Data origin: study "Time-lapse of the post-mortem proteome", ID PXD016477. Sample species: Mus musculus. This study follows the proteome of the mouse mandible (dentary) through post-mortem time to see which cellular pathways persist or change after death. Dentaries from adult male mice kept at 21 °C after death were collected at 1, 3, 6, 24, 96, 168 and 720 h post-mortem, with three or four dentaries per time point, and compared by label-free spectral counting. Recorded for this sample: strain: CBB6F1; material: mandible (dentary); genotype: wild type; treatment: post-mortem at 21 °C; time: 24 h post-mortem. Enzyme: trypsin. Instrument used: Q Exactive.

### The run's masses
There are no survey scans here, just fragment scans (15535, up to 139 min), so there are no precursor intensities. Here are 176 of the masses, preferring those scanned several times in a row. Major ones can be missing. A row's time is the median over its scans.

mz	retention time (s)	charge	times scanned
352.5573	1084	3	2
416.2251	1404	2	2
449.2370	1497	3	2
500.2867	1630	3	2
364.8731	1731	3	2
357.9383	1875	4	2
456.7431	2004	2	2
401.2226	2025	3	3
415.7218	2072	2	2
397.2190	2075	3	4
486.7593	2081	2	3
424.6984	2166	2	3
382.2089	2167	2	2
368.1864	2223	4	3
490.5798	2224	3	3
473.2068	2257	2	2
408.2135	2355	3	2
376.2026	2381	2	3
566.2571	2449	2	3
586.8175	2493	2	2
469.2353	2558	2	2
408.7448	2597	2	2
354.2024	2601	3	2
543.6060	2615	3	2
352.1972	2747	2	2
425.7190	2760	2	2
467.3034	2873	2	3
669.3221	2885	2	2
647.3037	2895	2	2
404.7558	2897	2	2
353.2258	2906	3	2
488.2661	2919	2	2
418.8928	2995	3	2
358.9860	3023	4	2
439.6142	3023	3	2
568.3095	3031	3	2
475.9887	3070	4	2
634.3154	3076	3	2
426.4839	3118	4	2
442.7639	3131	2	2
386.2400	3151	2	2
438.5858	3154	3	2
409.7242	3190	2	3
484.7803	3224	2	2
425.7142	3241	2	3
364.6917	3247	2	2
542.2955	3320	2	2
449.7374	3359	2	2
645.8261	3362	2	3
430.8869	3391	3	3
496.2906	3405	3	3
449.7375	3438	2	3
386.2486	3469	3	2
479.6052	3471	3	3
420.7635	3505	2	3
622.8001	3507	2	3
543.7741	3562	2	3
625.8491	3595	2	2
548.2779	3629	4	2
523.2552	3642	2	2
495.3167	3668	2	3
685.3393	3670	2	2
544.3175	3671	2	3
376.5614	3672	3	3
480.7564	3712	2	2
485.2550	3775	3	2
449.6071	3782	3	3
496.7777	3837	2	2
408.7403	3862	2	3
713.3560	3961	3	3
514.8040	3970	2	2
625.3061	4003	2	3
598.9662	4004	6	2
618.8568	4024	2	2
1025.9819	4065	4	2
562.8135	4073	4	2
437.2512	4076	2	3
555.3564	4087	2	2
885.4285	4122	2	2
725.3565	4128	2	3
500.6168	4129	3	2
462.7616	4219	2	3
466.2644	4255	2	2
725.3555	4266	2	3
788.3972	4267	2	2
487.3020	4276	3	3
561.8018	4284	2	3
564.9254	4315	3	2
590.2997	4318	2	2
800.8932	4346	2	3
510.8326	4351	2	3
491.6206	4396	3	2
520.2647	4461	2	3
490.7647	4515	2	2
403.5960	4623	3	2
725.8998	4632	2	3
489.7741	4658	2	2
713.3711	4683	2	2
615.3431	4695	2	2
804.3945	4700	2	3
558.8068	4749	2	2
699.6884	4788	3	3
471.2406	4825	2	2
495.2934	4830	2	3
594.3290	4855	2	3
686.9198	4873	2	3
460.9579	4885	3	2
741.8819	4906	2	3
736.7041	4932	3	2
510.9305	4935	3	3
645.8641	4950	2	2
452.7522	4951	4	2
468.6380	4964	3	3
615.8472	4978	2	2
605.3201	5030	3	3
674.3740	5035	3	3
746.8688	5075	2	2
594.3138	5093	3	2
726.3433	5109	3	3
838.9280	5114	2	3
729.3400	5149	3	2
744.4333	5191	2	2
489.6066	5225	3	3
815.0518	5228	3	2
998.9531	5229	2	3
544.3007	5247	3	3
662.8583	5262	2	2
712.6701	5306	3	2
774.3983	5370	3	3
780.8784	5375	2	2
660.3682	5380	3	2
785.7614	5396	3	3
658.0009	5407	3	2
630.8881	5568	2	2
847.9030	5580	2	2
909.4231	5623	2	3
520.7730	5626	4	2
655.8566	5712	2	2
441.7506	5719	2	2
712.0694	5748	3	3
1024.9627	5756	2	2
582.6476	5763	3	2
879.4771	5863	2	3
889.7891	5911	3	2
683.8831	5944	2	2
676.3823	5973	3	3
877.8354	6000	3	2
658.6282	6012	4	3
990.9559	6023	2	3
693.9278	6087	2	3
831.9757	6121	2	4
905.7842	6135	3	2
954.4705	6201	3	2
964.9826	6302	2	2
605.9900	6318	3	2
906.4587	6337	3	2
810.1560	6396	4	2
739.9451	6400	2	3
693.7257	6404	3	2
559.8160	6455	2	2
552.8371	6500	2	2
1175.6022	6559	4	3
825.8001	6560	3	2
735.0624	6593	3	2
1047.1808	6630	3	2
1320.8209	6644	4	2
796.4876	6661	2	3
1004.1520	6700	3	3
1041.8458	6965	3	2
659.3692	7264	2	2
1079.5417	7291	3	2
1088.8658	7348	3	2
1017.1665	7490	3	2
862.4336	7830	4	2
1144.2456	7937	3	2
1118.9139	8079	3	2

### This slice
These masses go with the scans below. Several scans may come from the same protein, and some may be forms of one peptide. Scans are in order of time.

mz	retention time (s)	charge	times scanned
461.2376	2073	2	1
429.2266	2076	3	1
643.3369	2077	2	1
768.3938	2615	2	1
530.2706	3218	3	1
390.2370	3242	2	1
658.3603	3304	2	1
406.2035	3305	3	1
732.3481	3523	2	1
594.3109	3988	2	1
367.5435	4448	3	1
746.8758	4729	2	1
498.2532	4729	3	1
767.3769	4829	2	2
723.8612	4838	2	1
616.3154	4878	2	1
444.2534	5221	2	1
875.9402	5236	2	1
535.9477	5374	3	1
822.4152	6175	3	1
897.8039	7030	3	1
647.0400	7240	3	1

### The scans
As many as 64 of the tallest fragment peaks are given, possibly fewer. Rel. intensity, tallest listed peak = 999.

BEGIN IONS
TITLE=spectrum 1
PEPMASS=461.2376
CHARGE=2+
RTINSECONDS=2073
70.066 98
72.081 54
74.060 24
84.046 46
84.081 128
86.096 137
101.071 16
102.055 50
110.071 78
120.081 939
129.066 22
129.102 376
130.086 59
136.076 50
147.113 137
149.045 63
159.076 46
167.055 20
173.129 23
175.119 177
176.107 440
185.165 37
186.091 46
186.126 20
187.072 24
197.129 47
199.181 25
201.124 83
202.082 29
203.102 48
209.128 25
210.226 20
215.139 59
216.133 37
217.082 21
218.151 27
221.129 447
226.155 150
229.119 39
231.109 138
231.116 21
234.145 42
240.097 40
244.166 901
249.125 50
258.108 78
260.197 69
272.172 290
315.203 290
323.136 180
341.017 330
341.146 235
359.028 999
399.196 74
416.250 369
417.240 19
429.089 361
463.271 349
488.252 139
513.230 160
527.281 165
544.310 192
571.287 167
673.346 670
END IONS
Identified fragments:
  147.113 y1+ +K
  244.166 y2+ +P
  315.203 y3+ +A
  416.250 y4+ +T
  544.310 y5+ +Q
  673.346 y6+ +E
  249.125 b2+ +FT
  129.102 y1-H2O+
  130.086 y1-NH3+
  226.155 y2-H2O+
  527.281 y5-NH3+
  221.129 a2+
  240.097 int. EQ-H2O
  258.108 int. EQ
  70.066 imm P
  74.060 imm T
  84.081 imm K-NH3
  101.071 imm Q
  102.055 imm E
  120.081 imm F
Best candidate: FTEQTAPK, probability 0.99
Source protein: Protein disulfide-isomerase (P4hb, P09103)

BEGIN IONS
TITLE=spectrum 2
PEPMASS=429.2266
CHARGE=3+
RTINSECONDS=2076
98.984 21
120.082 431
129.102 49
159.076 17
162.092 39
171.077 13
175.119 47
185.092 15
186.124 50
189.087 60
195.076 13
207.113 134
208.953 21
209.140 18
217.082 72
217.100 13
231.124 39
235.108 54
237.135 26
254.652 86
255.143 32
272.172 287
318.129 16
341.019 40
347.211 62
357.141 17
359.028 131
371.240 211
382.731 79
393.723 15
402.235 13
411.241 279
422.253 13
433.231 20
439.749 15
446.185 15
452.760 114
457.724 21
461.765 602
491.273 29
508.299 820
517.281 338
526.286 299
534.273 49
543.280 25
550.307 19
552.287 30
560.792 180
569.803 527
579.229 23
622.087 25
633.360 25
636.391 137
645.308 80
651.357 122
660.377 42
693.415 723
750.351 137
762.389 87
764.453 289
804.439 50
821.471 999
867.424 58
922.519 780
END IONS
Identified fragments:
  175.119 y1+ +R
  272.172 y2+ +P
  371.240 y3+ +V
  186.124 y3++
  508.299 y4+ +H
  254.652 y4++
  636.391 y5+ +K
  693.415 y6+ +G
  347.211 y6++
  764.453 y7+ +A
  382.731 y7++
  821.471 y8+ +G
  411.241 y8++
  922.519 y9+ +T
  461.765 y9++
  526.286 y10++ +E
  569.803 y11++ +S
  235.108 b2+ +FS
  255.143 y2-NH3+
  491.273 y4-NH3+
  452.760 y9-H2O++
  517.281 y10-H2O++
  560.792 y11-H2O++
  217.100 b2-H2O+
  207.113 a2+
  159.076 int. TG
  189.087 int. SE-CO
  209.140 int. HV-CO
  217.082 int. SE
  237.135 int. HV
  318.129 int. SET
  422.253 int. GKHV
  120.082 imm F
Best candidate: FSETGAGKHVPR, probability 0.99
Source protein: Tubulin alpha-1A chain (Tuba1a, P68369) (or a close relative)

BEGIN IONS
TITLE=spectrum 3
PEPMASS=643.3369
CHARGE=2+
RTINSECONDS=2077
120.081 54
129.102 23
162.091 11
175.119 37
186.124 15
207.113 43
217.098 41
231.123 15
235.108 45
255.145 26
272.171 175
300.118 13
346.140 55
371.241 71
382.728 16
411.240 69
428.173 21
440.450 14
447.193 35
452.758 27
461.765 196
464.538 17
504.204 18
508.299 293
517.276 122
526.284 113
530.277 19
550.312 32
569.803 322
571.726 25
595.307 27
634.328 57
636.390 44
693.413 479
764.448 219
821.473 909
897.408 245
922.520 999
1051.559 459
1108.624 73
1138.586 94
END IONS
The same neutral mass as scan 2, at another charge and at about the same time. Shared peaks include that scan's y7+, y7++, y8+, y8++, y9+, y9++, y10++ and y11++.
Identified fragments:
  175.119 y1+ +R
  272.171 y2+ +P
  371.241 y3+ +V
  508.299 y4+ +H
  636.390 y5+ +K
  693.413 y6+ +G
  764.448 y7+ +A
  382.728 y7++
  821.473 y8+ +G
  411.240 y8++
  922.520 y9+ +T
  461.765 y9++
  1051.559 y10+ +E
  526.284 y10++
  1138.586 y11+ +S
  569.803 y11++
  235.108 b2+ +FS
  255.145 y2-NH3+
  452.758 y9-H2O++
  517.276 y10-H2O++
  217.098 b2-H2O+
  346.140 b3-H2O+
  447.193 b4-H2O+
  504.204 b5-H2O+
  897.408 b9-H2O+
  207.113 a2+
  634.328 precursor-H2O++
  186.124 int. GK
  120.081 imm F
Best candidate: FSETGAGKHVPR, probability 0.99
Source protein: Tubulin alpha-1A chain (Tuba1a, P68369) (or a close relative)

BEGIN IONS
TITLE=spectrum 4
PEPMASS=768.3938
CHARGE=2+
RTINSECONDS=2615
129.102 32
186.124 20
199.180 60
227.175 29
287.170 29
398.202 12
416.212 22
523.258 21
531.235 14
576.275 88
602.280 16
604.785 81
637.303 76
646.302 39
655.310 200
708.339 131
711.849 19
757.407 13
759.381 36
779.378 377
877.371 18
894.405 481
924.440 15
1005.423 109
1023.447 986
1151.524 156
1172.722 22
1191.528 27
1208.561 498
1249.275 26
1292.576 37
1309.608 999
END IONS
Identified fragments:
  523.258 y4+
  637.303 y5+ +N
  708.339 y6+ +A
  779.378 y7+ +A
  894.405 y8+ +D
  1023.447 y9+ +E
  576.275 y10++ +K
  1208.561 y11+ +G
  604.785 y11++
  1309.608 y12+ +T
  655.310 y12++
  711.849 y13++ +I
  227.175 b2+ +LI
  757.407 b7+
  877.371 y8-NH3+
  1191.528 y11-NH3+
  1292.576 y12-NH3+
  646.302 y12-H2O++
  199.180 a2+
  759.381 precursor-H2O++
  186.124 int. GK
  287.170 int. TGK
  416.212 int. TGKE
Best candidate: LITGKEDAANNYAR, probability 0.99
Source protein: Tubulin alpha-1A chain (Tuba1a, P68369) (or a close relative)

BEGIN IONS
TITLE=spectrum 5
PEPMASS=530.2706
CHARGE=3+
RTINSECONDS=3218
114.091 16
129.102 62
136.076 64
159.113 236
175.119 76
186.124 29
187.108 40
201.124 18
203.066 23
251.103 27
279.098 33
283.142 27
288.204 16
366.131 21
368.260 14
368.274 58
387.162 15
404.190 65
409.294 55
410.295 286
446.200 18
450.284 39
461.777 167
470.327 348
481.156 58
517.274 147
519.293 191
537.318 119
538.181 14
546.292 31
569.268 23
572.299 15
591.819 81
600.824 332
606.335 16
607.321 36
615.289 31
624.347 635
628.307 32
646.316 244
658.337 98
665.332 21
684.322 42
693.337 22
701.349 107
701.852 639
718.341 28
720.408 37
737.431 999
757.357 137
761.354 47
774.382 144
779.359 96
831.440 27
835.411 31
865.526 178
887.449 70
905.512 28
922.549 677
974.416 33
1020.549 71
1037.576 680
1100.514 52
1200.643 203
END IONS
Identified fragments:
  175.119 y1+ +R
  450.284 y3+ +FK
  537.318 y4+ +S
  624.347 y5+ +S
  737.431 y6+ +L
  865.526 y7+ +K
  922.549 y8+ +G
  461.777 y8++
  1037.576 y9+ +D
  519.293 y9++
  1200.643 y10+ +Y
  600.824 y10++
  658.337 y11++ +D
  701.852 y12++ +S
  187.108 b2+ +SV
  606.335 y5-H2O+
  607.321 y5-NH3+
  720.408 y6-NH3+
  1020.549 y9-NH3+
  591.819 y10-H2O++
  693.337 y12-NH3++
  159.113 a2+
  186.124 int. GK
  201.124 int. LS
  203.066 int. SD
  251.103 int. DY-CO
  279.098 int. DY
  366.131 int. SDY
  481.156 int. SDYD
  136.076 imm Y
Best candidate: SVSDYDGKLSSFKR, probability 0.99
Source protein: Protein disulfide-isomerase (P4hb, P09103)

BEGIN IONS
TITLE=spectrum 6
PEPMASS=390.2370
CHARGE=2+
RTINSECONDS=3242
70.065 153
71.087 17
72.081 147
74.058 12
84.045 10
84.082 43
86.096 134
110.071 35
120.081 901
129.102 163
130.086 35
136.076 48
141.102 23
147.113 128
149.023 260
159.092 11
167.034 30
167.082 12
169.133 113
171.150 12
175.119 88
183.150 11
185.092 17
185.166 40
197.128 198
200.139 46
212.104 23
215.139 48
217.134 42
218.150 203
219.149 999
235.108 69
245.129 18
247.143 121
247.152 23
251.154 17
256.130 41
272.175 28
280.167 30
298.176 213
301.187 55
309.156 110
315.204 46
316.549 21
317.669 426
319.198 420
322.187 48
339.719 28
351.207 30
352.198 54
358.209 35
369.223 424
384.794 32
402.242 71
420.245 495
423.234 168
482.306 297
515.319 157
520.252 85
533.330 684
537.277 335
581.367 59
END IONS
Identified fragments:
  147.113 y1+ +K
  218.150 y2+ +A
  319.198 y3+ +T
  420.245 y4+ +T
  533.330 y5+ +L
  247.143 b2+ +FV
  129.102 y1-H2O+
  130.086 y1-NH3+
  200.139 y2-H2O+
  301.187 y3-H2O+
  515.319 y5-H2O+
  219.149 a2+
  197.128 int. LT-H2O
  215.139 int. LT
  72.081 imm V
  84.082 imm K-NH3
  86.096 imm L/I
  120.081 imm F
Best candidate: FVLTTAK, probability 0.99
Source protein: Vitamin K-dependent protein Z (Proz, Q9CQW3)

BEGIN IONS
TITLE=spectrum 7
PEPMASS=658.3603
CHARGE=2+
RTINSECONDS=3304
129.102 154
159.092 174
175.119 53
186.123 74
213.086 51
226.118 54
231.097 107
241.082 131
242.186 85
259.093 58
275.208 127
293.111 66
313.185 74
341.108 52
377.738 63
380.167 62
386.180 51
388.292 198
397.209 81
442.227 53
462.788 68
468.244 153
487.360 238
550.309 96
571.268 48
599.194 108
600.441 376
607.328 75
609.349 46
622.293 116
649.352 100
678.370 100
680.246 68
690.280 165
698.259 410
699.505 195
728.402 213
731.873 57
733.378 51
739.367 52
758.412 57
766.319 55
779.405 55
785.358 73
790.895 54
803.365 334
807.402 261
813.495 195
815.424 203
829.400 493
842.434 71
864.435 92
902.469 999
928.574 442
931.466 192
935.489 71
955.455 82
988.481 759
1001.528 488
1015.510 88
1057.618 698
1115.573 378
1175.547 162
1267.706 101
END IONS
Identified fragments:
  275.208 y2+ +KK
  388.292 y3+ +L
  487.360 y4+ +V
  600.441 y5+ +L
  699.505 y6+ +V
  928.574 y8+ +DN
  1057.618 y9+ +E
  259.093 b2+ +EE
  129.102 y1-H2O+
  241.082 b2-H2O+
  599.194 b5-H2O+
  698.259 b6-H2O+
  231.097 a2+
  649.352 precursor-H2O++
  442.227 int. DNVL
Best candidate: EEEDNVLVLKK, probability 0.99
Source protein: Protein disulfide-isomerase (P4hb, P09103)

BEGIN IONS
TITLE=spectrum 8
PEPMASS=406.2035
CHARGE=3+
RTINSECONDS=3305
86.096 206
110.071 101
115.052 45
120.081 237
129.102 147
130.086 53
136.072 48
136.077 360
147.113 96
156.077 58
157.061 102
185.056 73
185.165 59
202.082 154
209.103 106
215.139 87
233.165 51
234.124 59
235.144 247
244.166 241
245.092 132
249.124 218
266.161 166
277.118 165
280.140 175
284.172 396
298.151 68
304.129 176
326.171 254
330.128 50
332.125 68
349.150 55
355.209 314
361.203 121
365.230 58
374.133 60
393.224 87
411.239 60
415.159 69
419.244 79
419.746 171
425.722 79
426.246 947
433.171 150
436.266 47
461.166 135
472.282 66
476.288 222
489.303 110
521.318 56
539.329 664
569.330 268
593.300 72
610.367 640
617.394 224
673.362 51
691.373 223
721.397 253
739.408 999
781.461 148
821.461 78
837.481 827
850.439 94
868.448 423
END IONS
Identified fragments:
  147.113 y1+ +K
  284.172 y2+ +H
  355.209 y3+ +A
  426.246 y4+ +A
  539.329 y5+ +L
  610.367 y6+ +A
  739.408 y7+ +E
  868.448 y8+ +E
  202.082 b2+ +SN
  349.150 b3+ +F
  129.102 y1-H2O+
  130.086 y1-NH3+
  266.161 y2-H2O+
  721.397 y7-H2O+
  361.203 y7-H2O++
  850.439 y8-H2O+
  425.722 y8-H2O++
  185.056 b2-NH3+
  332.125 b3-NH3+
  461.166 b4-NH3+
  209.103 int. AH
  249.124 int. FE-CO
  277.118 int. FE
  280.140 int. AAH
  330.128 int. EEA
  393.224 int. LAAH
  86.096 imm L/I
  110.071 imm H
  120.081 imm F
Best candidate: SNFEEALAAHK, probability 0.99
Source protein: Protein disulfide-isomerase (P4hb, P09103)

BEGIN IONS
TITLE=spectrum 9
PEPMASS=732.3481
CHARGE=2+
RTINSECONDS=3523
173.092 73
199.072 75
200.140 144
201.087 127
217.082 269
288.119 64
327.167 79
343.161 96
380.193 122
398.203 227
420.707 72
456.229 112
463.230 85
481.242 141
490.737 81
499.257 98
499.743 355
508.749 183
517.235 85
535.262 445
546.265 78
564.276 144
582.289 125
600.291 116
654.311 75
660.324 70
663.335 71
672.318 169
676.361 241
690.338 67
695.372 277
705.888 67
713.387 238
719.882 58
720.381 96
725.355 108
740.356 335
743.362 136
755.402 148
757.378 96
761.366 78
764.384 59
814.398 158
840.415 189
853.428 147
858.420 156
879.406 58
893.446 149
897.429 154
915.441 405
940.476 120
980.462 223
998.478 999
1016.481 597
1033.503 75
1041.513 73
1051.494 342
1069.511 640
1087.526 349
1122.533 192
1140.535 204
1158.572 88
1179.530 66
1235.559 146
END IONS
Identified fragments:
  327.167 b4+
  398.203 b5+ +A
  499.257 b6+ +T
  600.291 b7+ +T
  713.387 b8+ +L
  915.441 b10+ +SD
  1016.481 b11+ +T
  1087.526 b12+ +A
  1158.572 b13+ +A
  217.082 y2-H2O+
  288.119 y3-H2O+
  380.193 b5-H2O+
  481.242 b6-H2O+
  582.289 b7-H2O+
  695.372 b8-H2O+
  897.429 b10-H2O+
  998.478 b11-H2O+
  1069.511 b12-H2O+
  1140.535 b13-H2O+
  173.092 int. AT
  201.087 int. AE
  343.161 int. AAAE
Best candidate: TGPAATTLSDTAAAES, probability 0.99
Source protein: Protein disulfide-isomerase (P4hb, P09103)

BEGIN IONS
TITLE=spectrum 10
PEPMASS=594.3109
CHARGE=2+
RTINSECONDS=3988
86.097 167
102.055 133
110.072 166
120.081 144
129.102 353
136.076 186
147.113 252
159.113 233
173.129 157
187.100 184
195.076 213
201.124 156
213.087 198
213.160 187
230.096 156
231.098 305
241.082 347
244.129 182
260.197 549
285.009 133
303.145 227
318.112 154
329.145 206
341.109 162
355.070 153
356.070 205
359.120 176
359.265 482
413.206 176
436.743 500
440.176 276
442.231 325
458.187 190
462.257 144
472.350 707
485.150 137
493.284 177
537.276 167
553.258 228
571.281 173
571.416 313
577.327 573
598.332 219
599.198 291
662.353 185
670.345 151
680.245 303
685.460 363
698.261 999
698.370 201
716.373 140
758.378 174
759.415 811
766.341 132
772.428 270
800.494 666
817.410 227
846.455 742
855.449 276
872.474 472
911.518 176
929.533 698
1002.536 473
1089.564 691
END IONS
Compared with scan 7, this peptide measures about 128.10 Da lighter. Moved by the same mass: scan 7's y2+ to 147.113 (y1+ here), y3+ to 260.197 (y2+ here), y4+ to 359.265 (y3+ here), y5+ to 472.350 (y4+ here), y6+ to 571.416 (y5+ here).
Identified fragments:
  147.113 y1+ +K
  260.197 y2+ +L
  359.265 y3+ +V
  472.350 y4+ +L
  571.416 y5+ +V
  685.460 y6+ +N
  800.494 y7+ +D
  929.533 y8+ +E
  129.102 y1-H2O+
  911.518 y8-H2O+
  241.082 b2-H2O+
  485.150 b4-H2O+
  599.198 b5-H2O+
  698.261 b6-H2O+
  102.055 a1+
  231.098 a2+
  329.145 int. DNV
  341.109 int. EDN-H2O
  359.120 int. EDN
  442.231 int. DNVL
  458.187 int. EDNV
  86.097 imm L/I
Best candidate: EEEDNVLVLK, probability 0.99
Source protein: Protein disulfide-isomerase (P4hb, P09103)

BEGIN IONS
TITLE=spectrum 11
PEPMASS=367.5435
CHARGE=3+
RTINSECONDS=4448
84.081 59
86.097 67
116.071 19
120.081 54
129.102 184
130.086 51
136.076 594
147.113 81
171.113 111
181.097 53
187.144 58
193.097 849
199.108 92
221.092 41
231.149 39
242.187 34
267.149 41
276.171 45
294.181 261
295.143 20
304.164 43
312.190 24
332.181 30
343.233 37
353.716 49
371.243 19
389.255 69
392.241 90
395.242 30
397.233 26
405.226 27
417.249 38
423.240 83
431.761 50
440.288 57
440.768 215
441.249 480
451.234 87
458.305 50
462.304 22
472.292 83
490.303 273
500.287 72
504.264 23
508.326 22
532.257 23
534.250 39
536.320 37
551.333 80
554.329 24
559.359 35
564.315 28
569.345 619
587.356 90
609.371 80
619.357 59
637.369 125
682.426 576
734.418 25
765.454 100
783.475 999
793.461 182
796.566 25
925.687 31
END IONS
Identified fragments:
  147.113 y1+ +K
  294.181 y2+ +F
  441.249 y3+ +F
  569.345 y4+ +K
  682.426 y5+ +I
  783.475 y6+ +T
  392.241 y6++
  440.768 y7++ +P
  221.092 b2+ +GY
  129.102 y1-H2O+
  130.086 y1-NH3+
  276.171 y2-H2O+
  423.240 y3-H2O+
  551.333 y4-H2O+
  431.761 y7-H2O++
  193.097 a2+
  171.113 int. PT-CO
  181.097 int. PT-H2O
  199.108 int. PT
  242.187 int. IK
  267.149 int. FF-CO
  295.143 int. FF
  312.190 int. PTI
  343.233 int. TIK
  389.255 int. IKF
  440.288 int. PTIK
  490.303 int. TIKF
  536.320 int. IKFF
  587.356 int. PTIKF
  84.081 imm K-NH3
  86.097 imm L/I
  120.081 imm F
  136.076 imm Y
Best candidate: GYPTIKFFK, probability 0.70; alternatively GYPTLKFFK, probability 0.25
The sequence fits with Ile and with Leu.
Source protein: Protein disulfide-isomerase (P4hb, P09103) (or a close relative)

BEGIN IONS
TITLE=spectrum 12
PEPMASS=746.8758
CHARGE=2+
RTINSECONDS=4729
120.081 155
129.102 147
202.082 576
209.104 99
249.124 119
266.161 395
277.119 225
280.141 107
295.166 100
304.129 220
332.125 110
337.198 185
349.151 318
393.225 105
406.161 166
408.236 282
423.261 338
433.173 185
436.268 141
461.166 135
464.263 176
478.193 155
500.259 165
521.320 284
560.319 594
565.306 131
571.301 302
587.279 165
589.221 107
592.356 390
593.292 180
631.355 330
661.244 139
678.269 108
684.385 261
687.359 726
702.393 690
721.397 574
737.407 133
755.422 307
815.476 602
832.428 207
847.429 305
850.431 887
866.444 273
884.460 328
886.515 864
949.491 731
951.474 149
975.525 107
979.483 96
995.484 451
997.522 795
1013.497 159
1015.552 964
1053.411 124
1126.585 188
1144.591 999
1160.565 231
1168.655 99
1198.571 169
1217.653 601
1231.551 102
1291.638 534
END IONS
Compared with scan 8, this peptide measures about 276.15 Da heavier. Shared peaks include scan 8's b2+ and b3+. Moved by the same mass: scan 8's y1+ to 423.261 (y3+ here), y2+ to 560.319 (y4+ here), y3+ to 631.355 (y5+ here), y4+ to 702.393 (y6+ here), y5+ to 815.476 (y7+ here).
Identified fragments:
  295.166 y2+ +YL
  423.261 y3+ +K
  560.319 y4+ +H
  631.355 y5+ +A
  702.393 y6+ +A
  815.476 y7+ +L
  408.236 y7++
  886.515 y8+ +A
  1015.552 y9+ +E
  1144.591 y10+ +E
  202.082 b2+ +SN
  349.151 b3+ +F
  478.193 b4+ +E
  678.269 b6+ +EA
  1198.571 b11+
  1126.585 y10-H2O+
  332.125 b3-NH3+
  461.166 b4-NH3+
  589.221 b5-H2O+
  661.244 b6-NH3+
  280.141 int. AAH
  337.198 int. AHK
  393.225 int. LAAH
  406.161 int. FEE
  500.259 int. AHKY
  120.081 imm F
Best candidate: SNFEEALAAHKYL, probability 0.99
Source protein: Protein disulfide-isomerase (P4hb, P09103)

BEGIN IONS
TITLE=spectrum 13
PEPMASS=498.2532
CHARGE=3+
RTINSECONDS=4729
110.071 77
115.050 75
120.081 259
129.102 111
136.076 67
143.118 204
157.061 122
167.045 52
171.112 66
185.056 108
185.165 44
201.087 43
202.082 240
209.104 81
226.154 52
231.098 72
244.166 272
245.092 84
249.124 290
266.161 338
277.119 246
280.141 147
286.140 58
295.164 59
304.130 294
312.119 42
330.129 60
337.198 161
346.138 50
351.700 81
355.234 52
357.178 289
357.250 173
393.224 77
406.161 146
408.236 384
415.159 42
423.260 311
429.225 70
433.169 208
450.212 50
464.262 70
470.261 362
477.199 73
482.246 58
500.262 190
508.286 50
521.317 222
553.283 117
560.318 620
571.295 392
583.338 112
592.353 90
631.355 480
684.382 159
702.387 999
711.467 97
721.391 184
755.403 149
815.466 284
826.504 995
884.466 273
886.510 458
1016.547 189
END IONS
The same neutral mass as scan 12, in a different charge state and at about the same time. Recurring here: scan 12's y2+, y3+, y4+, y5+, y6+, y7+, y7++ and y8+.
Identified fragments:
  295.164 y2+ +YL
  423.260 y3+ +K
  560.318 y4+ +H
  631.355 y5+ +A
  702.387 y6+ +A
  351.700 y6++
  815.466 y7+ +L
  408.236 y7++
  886.510 y8+ +A
  508.286 y9++ +E
  202.082 b2+ +SN
  185.056 b2-NH3+
  280.141 int. AAH
  312.119 int. EEA-H2O
  330.129 int. EEA
  337.198 int. AHK
  393.224 int. LAAH
  406.161 int. FEE
  429.225 int. HKY
  477.199 int. FEEA
  500.262 int. AHKY
  110.071 imm H
  120.081 imm F
  136.076 imm Y
Best candidate: SNFEEALAAHKYL, probability 0.99
Source protein: Protein disulfide-isomerase (P4hb, P09103)

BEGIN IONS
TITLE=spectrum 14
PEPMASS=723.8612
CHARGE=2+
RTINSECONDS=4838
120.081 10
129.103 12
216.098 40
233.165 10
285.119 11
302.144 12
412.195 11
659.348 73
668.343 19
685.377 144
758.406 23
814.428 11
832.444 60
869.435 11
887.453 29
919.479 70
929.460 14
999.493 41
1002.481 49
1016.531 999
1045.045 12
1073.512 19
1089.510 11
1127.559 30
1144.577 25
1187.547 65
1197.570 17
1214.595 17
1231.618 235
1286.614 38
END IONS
Identified fragments:
  685.377 y5+
  832.444 y6+ +F
  919.479 y7+ +S
  1016.531 y8+ +P
  1144.577 y9+ +Q
  1231.618 y10+ +S
  216.098 b2+ +SQ
  668.343 y5-NH3+
  999.493 y8-NH3+
  1127.559 y9-NH3+
  1214.595 y10-NH3+
  285.119 b3-H2O+
  412.195 int. PWQ
  120.081 imm F
Best candidate: SQSQPSFPWQVR, probability 0.99
Source protein: Vitamin K-dependent protein Z (Proz, Q9CQW3)

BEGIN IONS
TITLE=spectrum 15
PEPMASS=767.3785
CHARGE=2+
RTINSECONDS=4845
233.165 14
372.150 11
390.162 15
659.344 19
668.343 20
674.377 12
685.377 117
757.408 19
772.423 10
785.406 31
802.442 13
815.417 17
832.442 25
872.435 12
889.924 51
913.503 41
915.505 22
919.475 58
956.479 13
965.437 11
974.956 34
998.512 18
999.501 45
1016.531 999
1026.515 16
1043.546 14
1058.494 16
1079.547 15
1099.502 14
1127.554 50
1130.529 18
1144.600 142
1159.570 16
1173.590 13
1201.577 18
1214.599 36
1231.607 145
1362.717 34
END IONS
Compared with scan 14, this peptide measures about 87.03 Da heavier. Recurring here: scan 14's y5+, y6+, y7+, y8+, y9+ and y10+.
Identified fragments:
  685.377 y5+
  832.442 y6+ +F
  919.475 y7+ +S
  1016.531 y8+ +P
  1144.600 y9+ +Q
  1231.607 y10+ +S
  390.162 b4+
  668.343 y5-NH3+
  815.417 y6-NH3+
  998.512 y8-H2O+
  999.501 y8-NH3+
  1127.554 y9-NH3+
  1214.599 y10-NH3+
  372.150 b4-H2O+
Best candidate: SSQSQPSFPWQVR, probability 0.99
Source protein: Vitamin K-dependent protein Z (Proz, Q9CQW3)

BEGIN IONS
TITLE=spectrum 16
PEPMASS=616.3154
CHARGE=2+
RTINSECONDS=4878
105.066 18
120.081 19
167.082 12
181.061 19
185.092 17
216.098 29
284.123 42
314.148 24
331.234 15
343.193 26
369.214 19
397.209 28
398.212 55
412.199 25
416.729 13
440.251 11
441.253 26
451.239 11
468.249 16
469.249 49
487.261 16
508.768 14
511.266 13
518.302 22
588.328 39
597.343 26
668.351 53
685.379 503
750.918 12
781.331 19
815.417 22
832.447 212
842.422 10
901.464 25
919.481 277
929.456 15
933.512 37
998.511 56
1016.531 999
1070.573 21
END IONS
Relative to scan 14, this peptide measures about 215.09 Da lighter. Recurring here: scan 14's b2+, y5+, y6+, y7+ and y8+.
Identified fragments:
  588.328 y4+
  685.379 y5+ +P
  343.193 y5++
  832.447 y6+ +F
  416.729 y6++
  919.481 y7+ +S
  1016.531 y8+ +P
  508.768 y8++
  216.098 b2+ +SQ
  668.351 y5-NH3+
  815.417 y6-NH3+
  901.464 y7-H2O+
  451.239 y7-H2O++
  167.082 int. PS-H2O
  185.092 int. PS
  412.199 int. PWQ
  511.266 int. PWQV
  120.081 imm F
Best candidate: SQPSFPWQVR, probability 0.99
Source protein: Vitamin K-dependent protein Z (Proz, Q9CQW3)

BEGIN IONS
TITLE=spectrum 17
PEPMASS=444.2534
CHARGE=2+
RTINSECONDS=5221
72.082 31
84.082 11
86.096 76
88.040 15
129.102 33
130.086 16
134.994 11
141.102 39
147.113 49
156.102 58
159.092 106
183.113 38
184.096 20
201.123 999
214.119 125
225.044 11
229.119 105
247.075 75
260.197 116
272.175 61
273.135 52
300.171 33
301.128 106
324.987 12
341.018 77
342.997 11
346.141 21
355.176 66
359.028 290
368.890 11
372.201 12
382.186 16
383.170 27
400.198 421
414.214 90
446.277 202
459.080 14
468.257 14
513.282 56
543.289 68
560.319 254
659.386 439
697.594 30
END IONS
Identified fragments:
  147.113 y1+ +K
  260.197 y2+ +L
  446.277 y3+ +W
  560.319 y4+ +N
  659.386 y5+ +V
  229.119 b2+ +DI
  129.102 y1-H2O+
  130.086 y1-NH3+
  543.289 y4-NH3+
  88.040 a1+
  201.123 a2+
  214.119 int. VN
  272.175 int. WL-CO
  273.135 int. NW-CO
  300.171 int. WL
  301.128 int. NW
  400.198 int. VNW
  414.214 int. NWL
  513.282 int. IVNW
  72.082 imm V
  84.082 imm K-NH3
  86.096 imm L/I
  159.092 imm W
Best candidate: DIVNWLK, probability 0.99
Source protein: Protein disulfide-isomerase (P4hb, P09103)

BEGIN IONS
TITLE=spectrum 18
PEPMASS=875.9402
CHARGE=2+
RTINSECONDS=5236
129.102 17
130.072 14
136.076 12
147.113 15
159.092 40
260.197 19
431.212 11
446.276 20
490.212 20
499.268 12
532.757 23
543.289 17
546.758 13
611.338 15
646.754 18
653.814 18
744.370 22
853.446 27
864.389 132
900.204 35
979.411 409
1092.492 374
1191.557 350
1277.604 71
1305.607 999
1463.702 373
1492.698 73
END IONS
Against scan 17, this peptide measures about 863.37 Da heavier. The peaks in common include that scan's y1+, y2+ and y3+. Moved by the same mass: scan 17's b2+ to 1092.492 (b10+ here).
Identified fragments:
  147.113 y1+ +K
  260.197 y2+ +L
  446.276 y3+ +W
  864.389 b8+
  979.411 b9+ +D
  490.212 b9++
  1092.492 b10+ +I
  546.758 b10++
  1191.557 b11+ +V
  1305.607 b12+ +N
  129.102 y1-H2O+
  543.289 y4-NH3+
  136.076 imm Y
  159.092 imm W
Best candidate: YTAGREADDIVNWLK, probability 0.99
Source protein: Protein disulfide-isomerase (P4hb, P09103)

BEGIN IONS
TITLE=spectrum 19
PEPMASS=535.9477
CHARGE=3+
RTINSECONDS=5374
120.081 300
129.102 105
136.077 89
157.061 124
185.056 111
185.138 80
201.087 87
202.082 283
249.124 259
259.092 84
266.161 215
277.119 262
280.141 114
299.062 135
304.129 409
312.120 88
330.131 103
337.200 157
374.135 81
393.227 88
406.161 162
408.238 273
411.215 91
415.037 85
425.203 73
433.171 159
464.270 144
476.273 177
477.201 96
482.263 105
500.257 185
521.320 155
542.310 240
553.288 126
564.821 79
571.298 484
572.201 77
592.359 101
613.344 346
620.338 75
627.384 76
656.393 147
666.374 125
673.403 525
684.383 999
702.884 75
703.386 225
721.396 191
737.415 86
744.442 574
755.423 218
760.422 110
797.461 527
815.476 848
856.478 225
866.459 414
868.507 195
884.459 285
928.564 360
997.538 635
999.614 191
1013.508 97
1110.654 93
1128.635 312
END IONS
Compared with scan 13, the neutral mass is about 113.08 Da heavier. The peaks in common include scan 13's b2+. Moved by the same mass, divided by the ion's charge: that scan's y4+ to 673.403 (y5+ here), y5+ to 744.442 (y6+ here), y6+ to 815.476 (y7+ here), y6++ to 408.238 (y7++ here), y7+ to 928.564 (y8+ here).
Identified fragments:
  673.403 y5+
  337.200 y5++
  744.442 y6+ +A
  815.476 y7+ +A
  408.238 y7++
  928.564 y8+ +L
  999.614 y9+ +A
  1128.635 y10+ +E
  564.821 y10++
  702.884 y12++ +FE
  202.082 b2+ +SN
  620.338 y11-H2O++
  185.056 b2-NH3+
  280.141 int. AAH
  312.120 int. EEA-H2O
  330.131 int. EEA
  393.227 int. LAAH
  406.161 int. FEE
  477.201 int. FEEA
  542.310 int. HKYL
  120.081 imm F
  136.077 imm Y
Best candidate: SNFEEALAAHKYLL, probability 0.99
Source protein: Protein disulfide-isomerase (P4hb, P09103)

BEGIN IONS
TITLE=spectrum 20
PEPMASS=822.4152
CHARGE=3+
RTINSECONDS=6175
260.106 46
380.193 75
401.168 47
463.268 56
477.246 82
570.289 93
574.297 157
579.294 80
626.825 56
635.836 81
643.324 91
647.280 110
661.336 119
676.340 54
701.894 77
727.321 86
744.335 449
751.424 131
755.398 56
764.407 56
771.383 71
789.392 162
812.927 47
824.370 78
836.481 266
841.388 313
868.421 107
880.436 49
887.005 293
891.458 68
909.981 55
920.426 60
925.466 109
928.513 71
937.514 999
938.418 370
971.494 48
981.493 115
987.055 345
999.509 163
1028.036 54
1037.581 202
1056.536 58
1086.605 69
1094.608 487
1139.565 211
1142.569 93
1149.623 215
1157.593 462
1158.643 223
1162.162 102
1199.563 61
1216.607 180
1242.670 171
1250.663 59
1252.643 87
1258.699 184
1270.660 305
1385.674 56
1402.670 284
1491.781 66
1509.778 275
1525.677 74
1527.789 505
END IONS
Identified fragments:
  647.280 y6+
  744.335 y7+ +P
  841.388 y8+ +P
  999.509 b8+
  1157.593 b10+ +TG
  579.294 b10++
  1270.660 b11+ +I
  635.836 b11++
  1527.789 b14+ +LGS
  764.407 b14++
  812.927 b15++ +P
  909.981 b17++ +PP
  260.106 y2-H2O+
  727.321 y7-NH3+
  824.370 y8-NH3+
  920.426 y9-H2O+
  868.421 b7-H2O+
  981.493 b8-H2O+
  1139.565 b10-H2O+
  570.289 b10-H2O++
  1252.643 b11-H2O+
  626.825 b11-H2O++
  1509.778 b14-H2O+
  755.398 b14-H2O++
  1242.670 a11+
  380.193 int. PPGQ
  477.246 int. PPPGQ
  574.297 int. PPPPGQ
Best candidate: EHKGTWFLTGILGSPPPPGQSQM, probability 0.90
Source protein: Vitamin K-dependent protein Z (Proz, Q9CQW3)

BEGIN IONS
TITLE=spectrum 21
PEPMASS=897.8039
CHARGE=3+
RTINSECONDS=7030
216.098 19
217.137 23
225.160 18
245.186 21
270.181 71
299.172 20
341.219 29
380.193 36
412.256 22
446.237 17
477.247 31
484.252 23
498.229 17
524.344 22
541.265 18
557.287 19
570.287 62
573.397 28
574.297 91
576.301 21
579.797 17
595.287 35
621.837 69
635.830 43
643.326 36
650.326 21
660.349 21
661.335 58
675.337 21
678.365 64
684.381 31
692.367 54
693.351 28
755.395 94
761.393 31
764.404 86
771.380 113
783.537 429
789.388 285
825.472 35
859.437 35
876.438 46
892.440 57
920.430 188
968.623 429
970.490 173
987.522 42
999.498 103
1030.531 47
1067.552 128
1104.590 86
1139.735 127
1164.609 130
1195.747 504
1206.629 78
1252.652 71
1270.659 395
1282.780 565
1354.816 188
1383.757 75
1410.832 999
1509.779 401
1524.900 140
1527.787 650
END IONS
Relative to scan 20, the neutral mass is about 226.17 Da heavier. Shared peaks include that scan's b8+, b11+, b11++, b14+ and b14++. Shifted by that mass, divided by the ion's charge: scan 20's b10+ to 1383.757 (b12+ here), b10++ to 692.367 (b12++ here), y7+ to 970.490 (y9+ here), y8+ to 1067.552 (y10+ here).
Identified fragments:
  245.186 y2+ +LL
  970.490 y9+
  1067.552 y10+ +P
  1164.609 y11+ +P
  999.498 b8+
  1270.659 b11+ +TGI
  635.830 b11++
  1383.757 b12+ +L
  692.367 b12++
  1527.787 b14+ +GS
  764.404 b14++
  574.297 y5-NH3+
  570.287 b10-H2O++
  1252.652 b11-H2O+
  1509.779 b14-H2O+
  755.395 b14-H2O++
  341.219 int. GILG
  380.193 int. PPGQ
  446.237 int. PPPPG
  477.247 int. PPPGQ
  498.229 int. PGQSQ
Best candidate: EHKGTWFLTGILGSPPPPGQSQMLL, probability 0.90
Source protein: Vitamin K-dependent protein Z (Proz, Q9CQW3)

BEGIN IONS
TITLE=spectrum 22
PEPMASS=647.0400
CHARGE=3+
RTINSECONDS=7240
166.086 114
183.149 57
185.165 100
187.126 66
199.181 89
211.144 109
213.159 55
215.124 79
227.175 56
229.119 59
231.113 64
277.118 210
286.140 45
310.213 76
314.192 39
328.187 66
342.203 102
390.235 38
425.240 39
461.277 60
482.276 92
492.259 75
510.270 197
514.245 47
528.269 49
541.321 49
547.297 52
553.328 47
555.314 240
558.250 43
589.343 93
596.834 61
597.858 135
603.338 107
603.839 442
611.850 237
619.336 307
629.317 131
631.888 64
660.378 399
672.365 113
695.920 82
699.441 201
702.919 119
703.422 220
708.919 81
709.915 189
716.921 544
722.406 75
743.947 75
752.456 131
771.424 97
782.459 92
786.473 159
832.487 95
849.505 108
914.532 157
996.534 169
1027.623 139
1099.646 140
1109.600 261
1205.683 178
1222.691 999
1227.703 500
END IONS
Identified fragments:
  166.086 y1+ +F
  227.175 b2+ +LL
  342.203 b3+ +D
  1109.600 b9+
  555.314 b9++
  1222.691 b10+ +L
  611.850 b10++
  660.378 b11++ +P
  716.921 b12++ +L
  277.118 y2-H2O+
  849.505 b7-H2O+
  482.276 b8-H2O++
  1205.683 b10-NH3+
  603.338 b10-NH3++
  199.181 a2+
  183.149 int. LP-CO
  185.165 int. LV-CO
  211.144 int. LP
  213.159 int. LV
  229.119 int. LD
  310.213 int. PLV
Best candidate: LLDFIKHNQLPLVIEF, probability 0.90
Source protein: Protein disulfide-isomerase (P4hb, P09103)

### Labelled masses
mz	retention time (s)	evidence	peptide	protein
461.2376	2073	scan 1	FTEQTAPK	P4hb
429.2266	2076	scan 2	FSETGAGKHVPR	Tuba1a (or a close relative)
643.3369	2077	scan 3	FSETGAGKHVPR	Tuba1a (or a close relative)
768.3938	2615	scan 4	LITGKEDAANNYAR	Tuba1a (or a close relative)
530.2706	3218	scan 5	SVSDYDGKLSSFKR	P4hb
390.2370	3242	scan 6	FVLTTAK	Proz
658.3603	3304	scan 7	EEEDNVLVLKK	P4hb
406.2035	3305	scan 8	SNFEEALAAHK	P4hb
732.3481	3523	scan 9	TGPAATTLSDTAAAES	P4hb
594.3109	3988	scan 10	EEEDNVLVLK	P4hb
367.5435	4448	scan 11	GYPTIKFFK (I or L uncertain)	P4hb (or a close relative)
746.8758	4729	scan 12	SNFEEALAAHKYL	P4hb
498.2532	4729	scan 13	SNFEEALAAHKYL	P4hb
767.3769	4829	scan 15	SSQSQPSFPWQVR	Proz
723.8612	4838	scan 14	SQSQPSFPWQVR	Proz
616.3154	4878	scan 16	SQPSFPWQVR	Proz
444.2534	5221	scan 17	DIVNWLK	P4hb
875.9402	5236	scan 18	YTAGREADDIVNWLK	P4hb
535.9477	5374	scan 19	SNFEEALAAHKYLL	P4hb
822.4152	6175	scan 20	EHKGTWFLTGILGSPPPPGQSQM	Proz
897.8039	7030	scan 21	EHKGTWFLTGILGSPPPPGQSQMLL	Proz
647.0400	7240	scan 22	LLDFIKHNQLPLVIEF	P4hb

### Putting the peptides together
- Scans 1, 5, 7, 8, 9, 10, 11, 12, 13, 17, 18, 19 and 22: 12 peptides of Protein disulfide-isomerase (P4hb, P09103). These scans cover residues 23-47, 100-108, 118-132, 135-150, 227-249 and 266-279 of its 509 residues. 1 of the peptides could also come from a close relative.
- Scans 2, 3 and 4: 2 peptides of Tubulin alpha-1A chain (Tuba1a, P68369). These scans cover residues 53-64 and 92-105 of its 451 residues. Each could also come from a close relative.
- Scans 6, 14, 15, 16, 20 and 21: 6 peptides of Vitamin K-dependent protein Z (Proz, Q9CQW3). These scans cover residues 186-198, 217-223 and 359-383 of its 399 residues.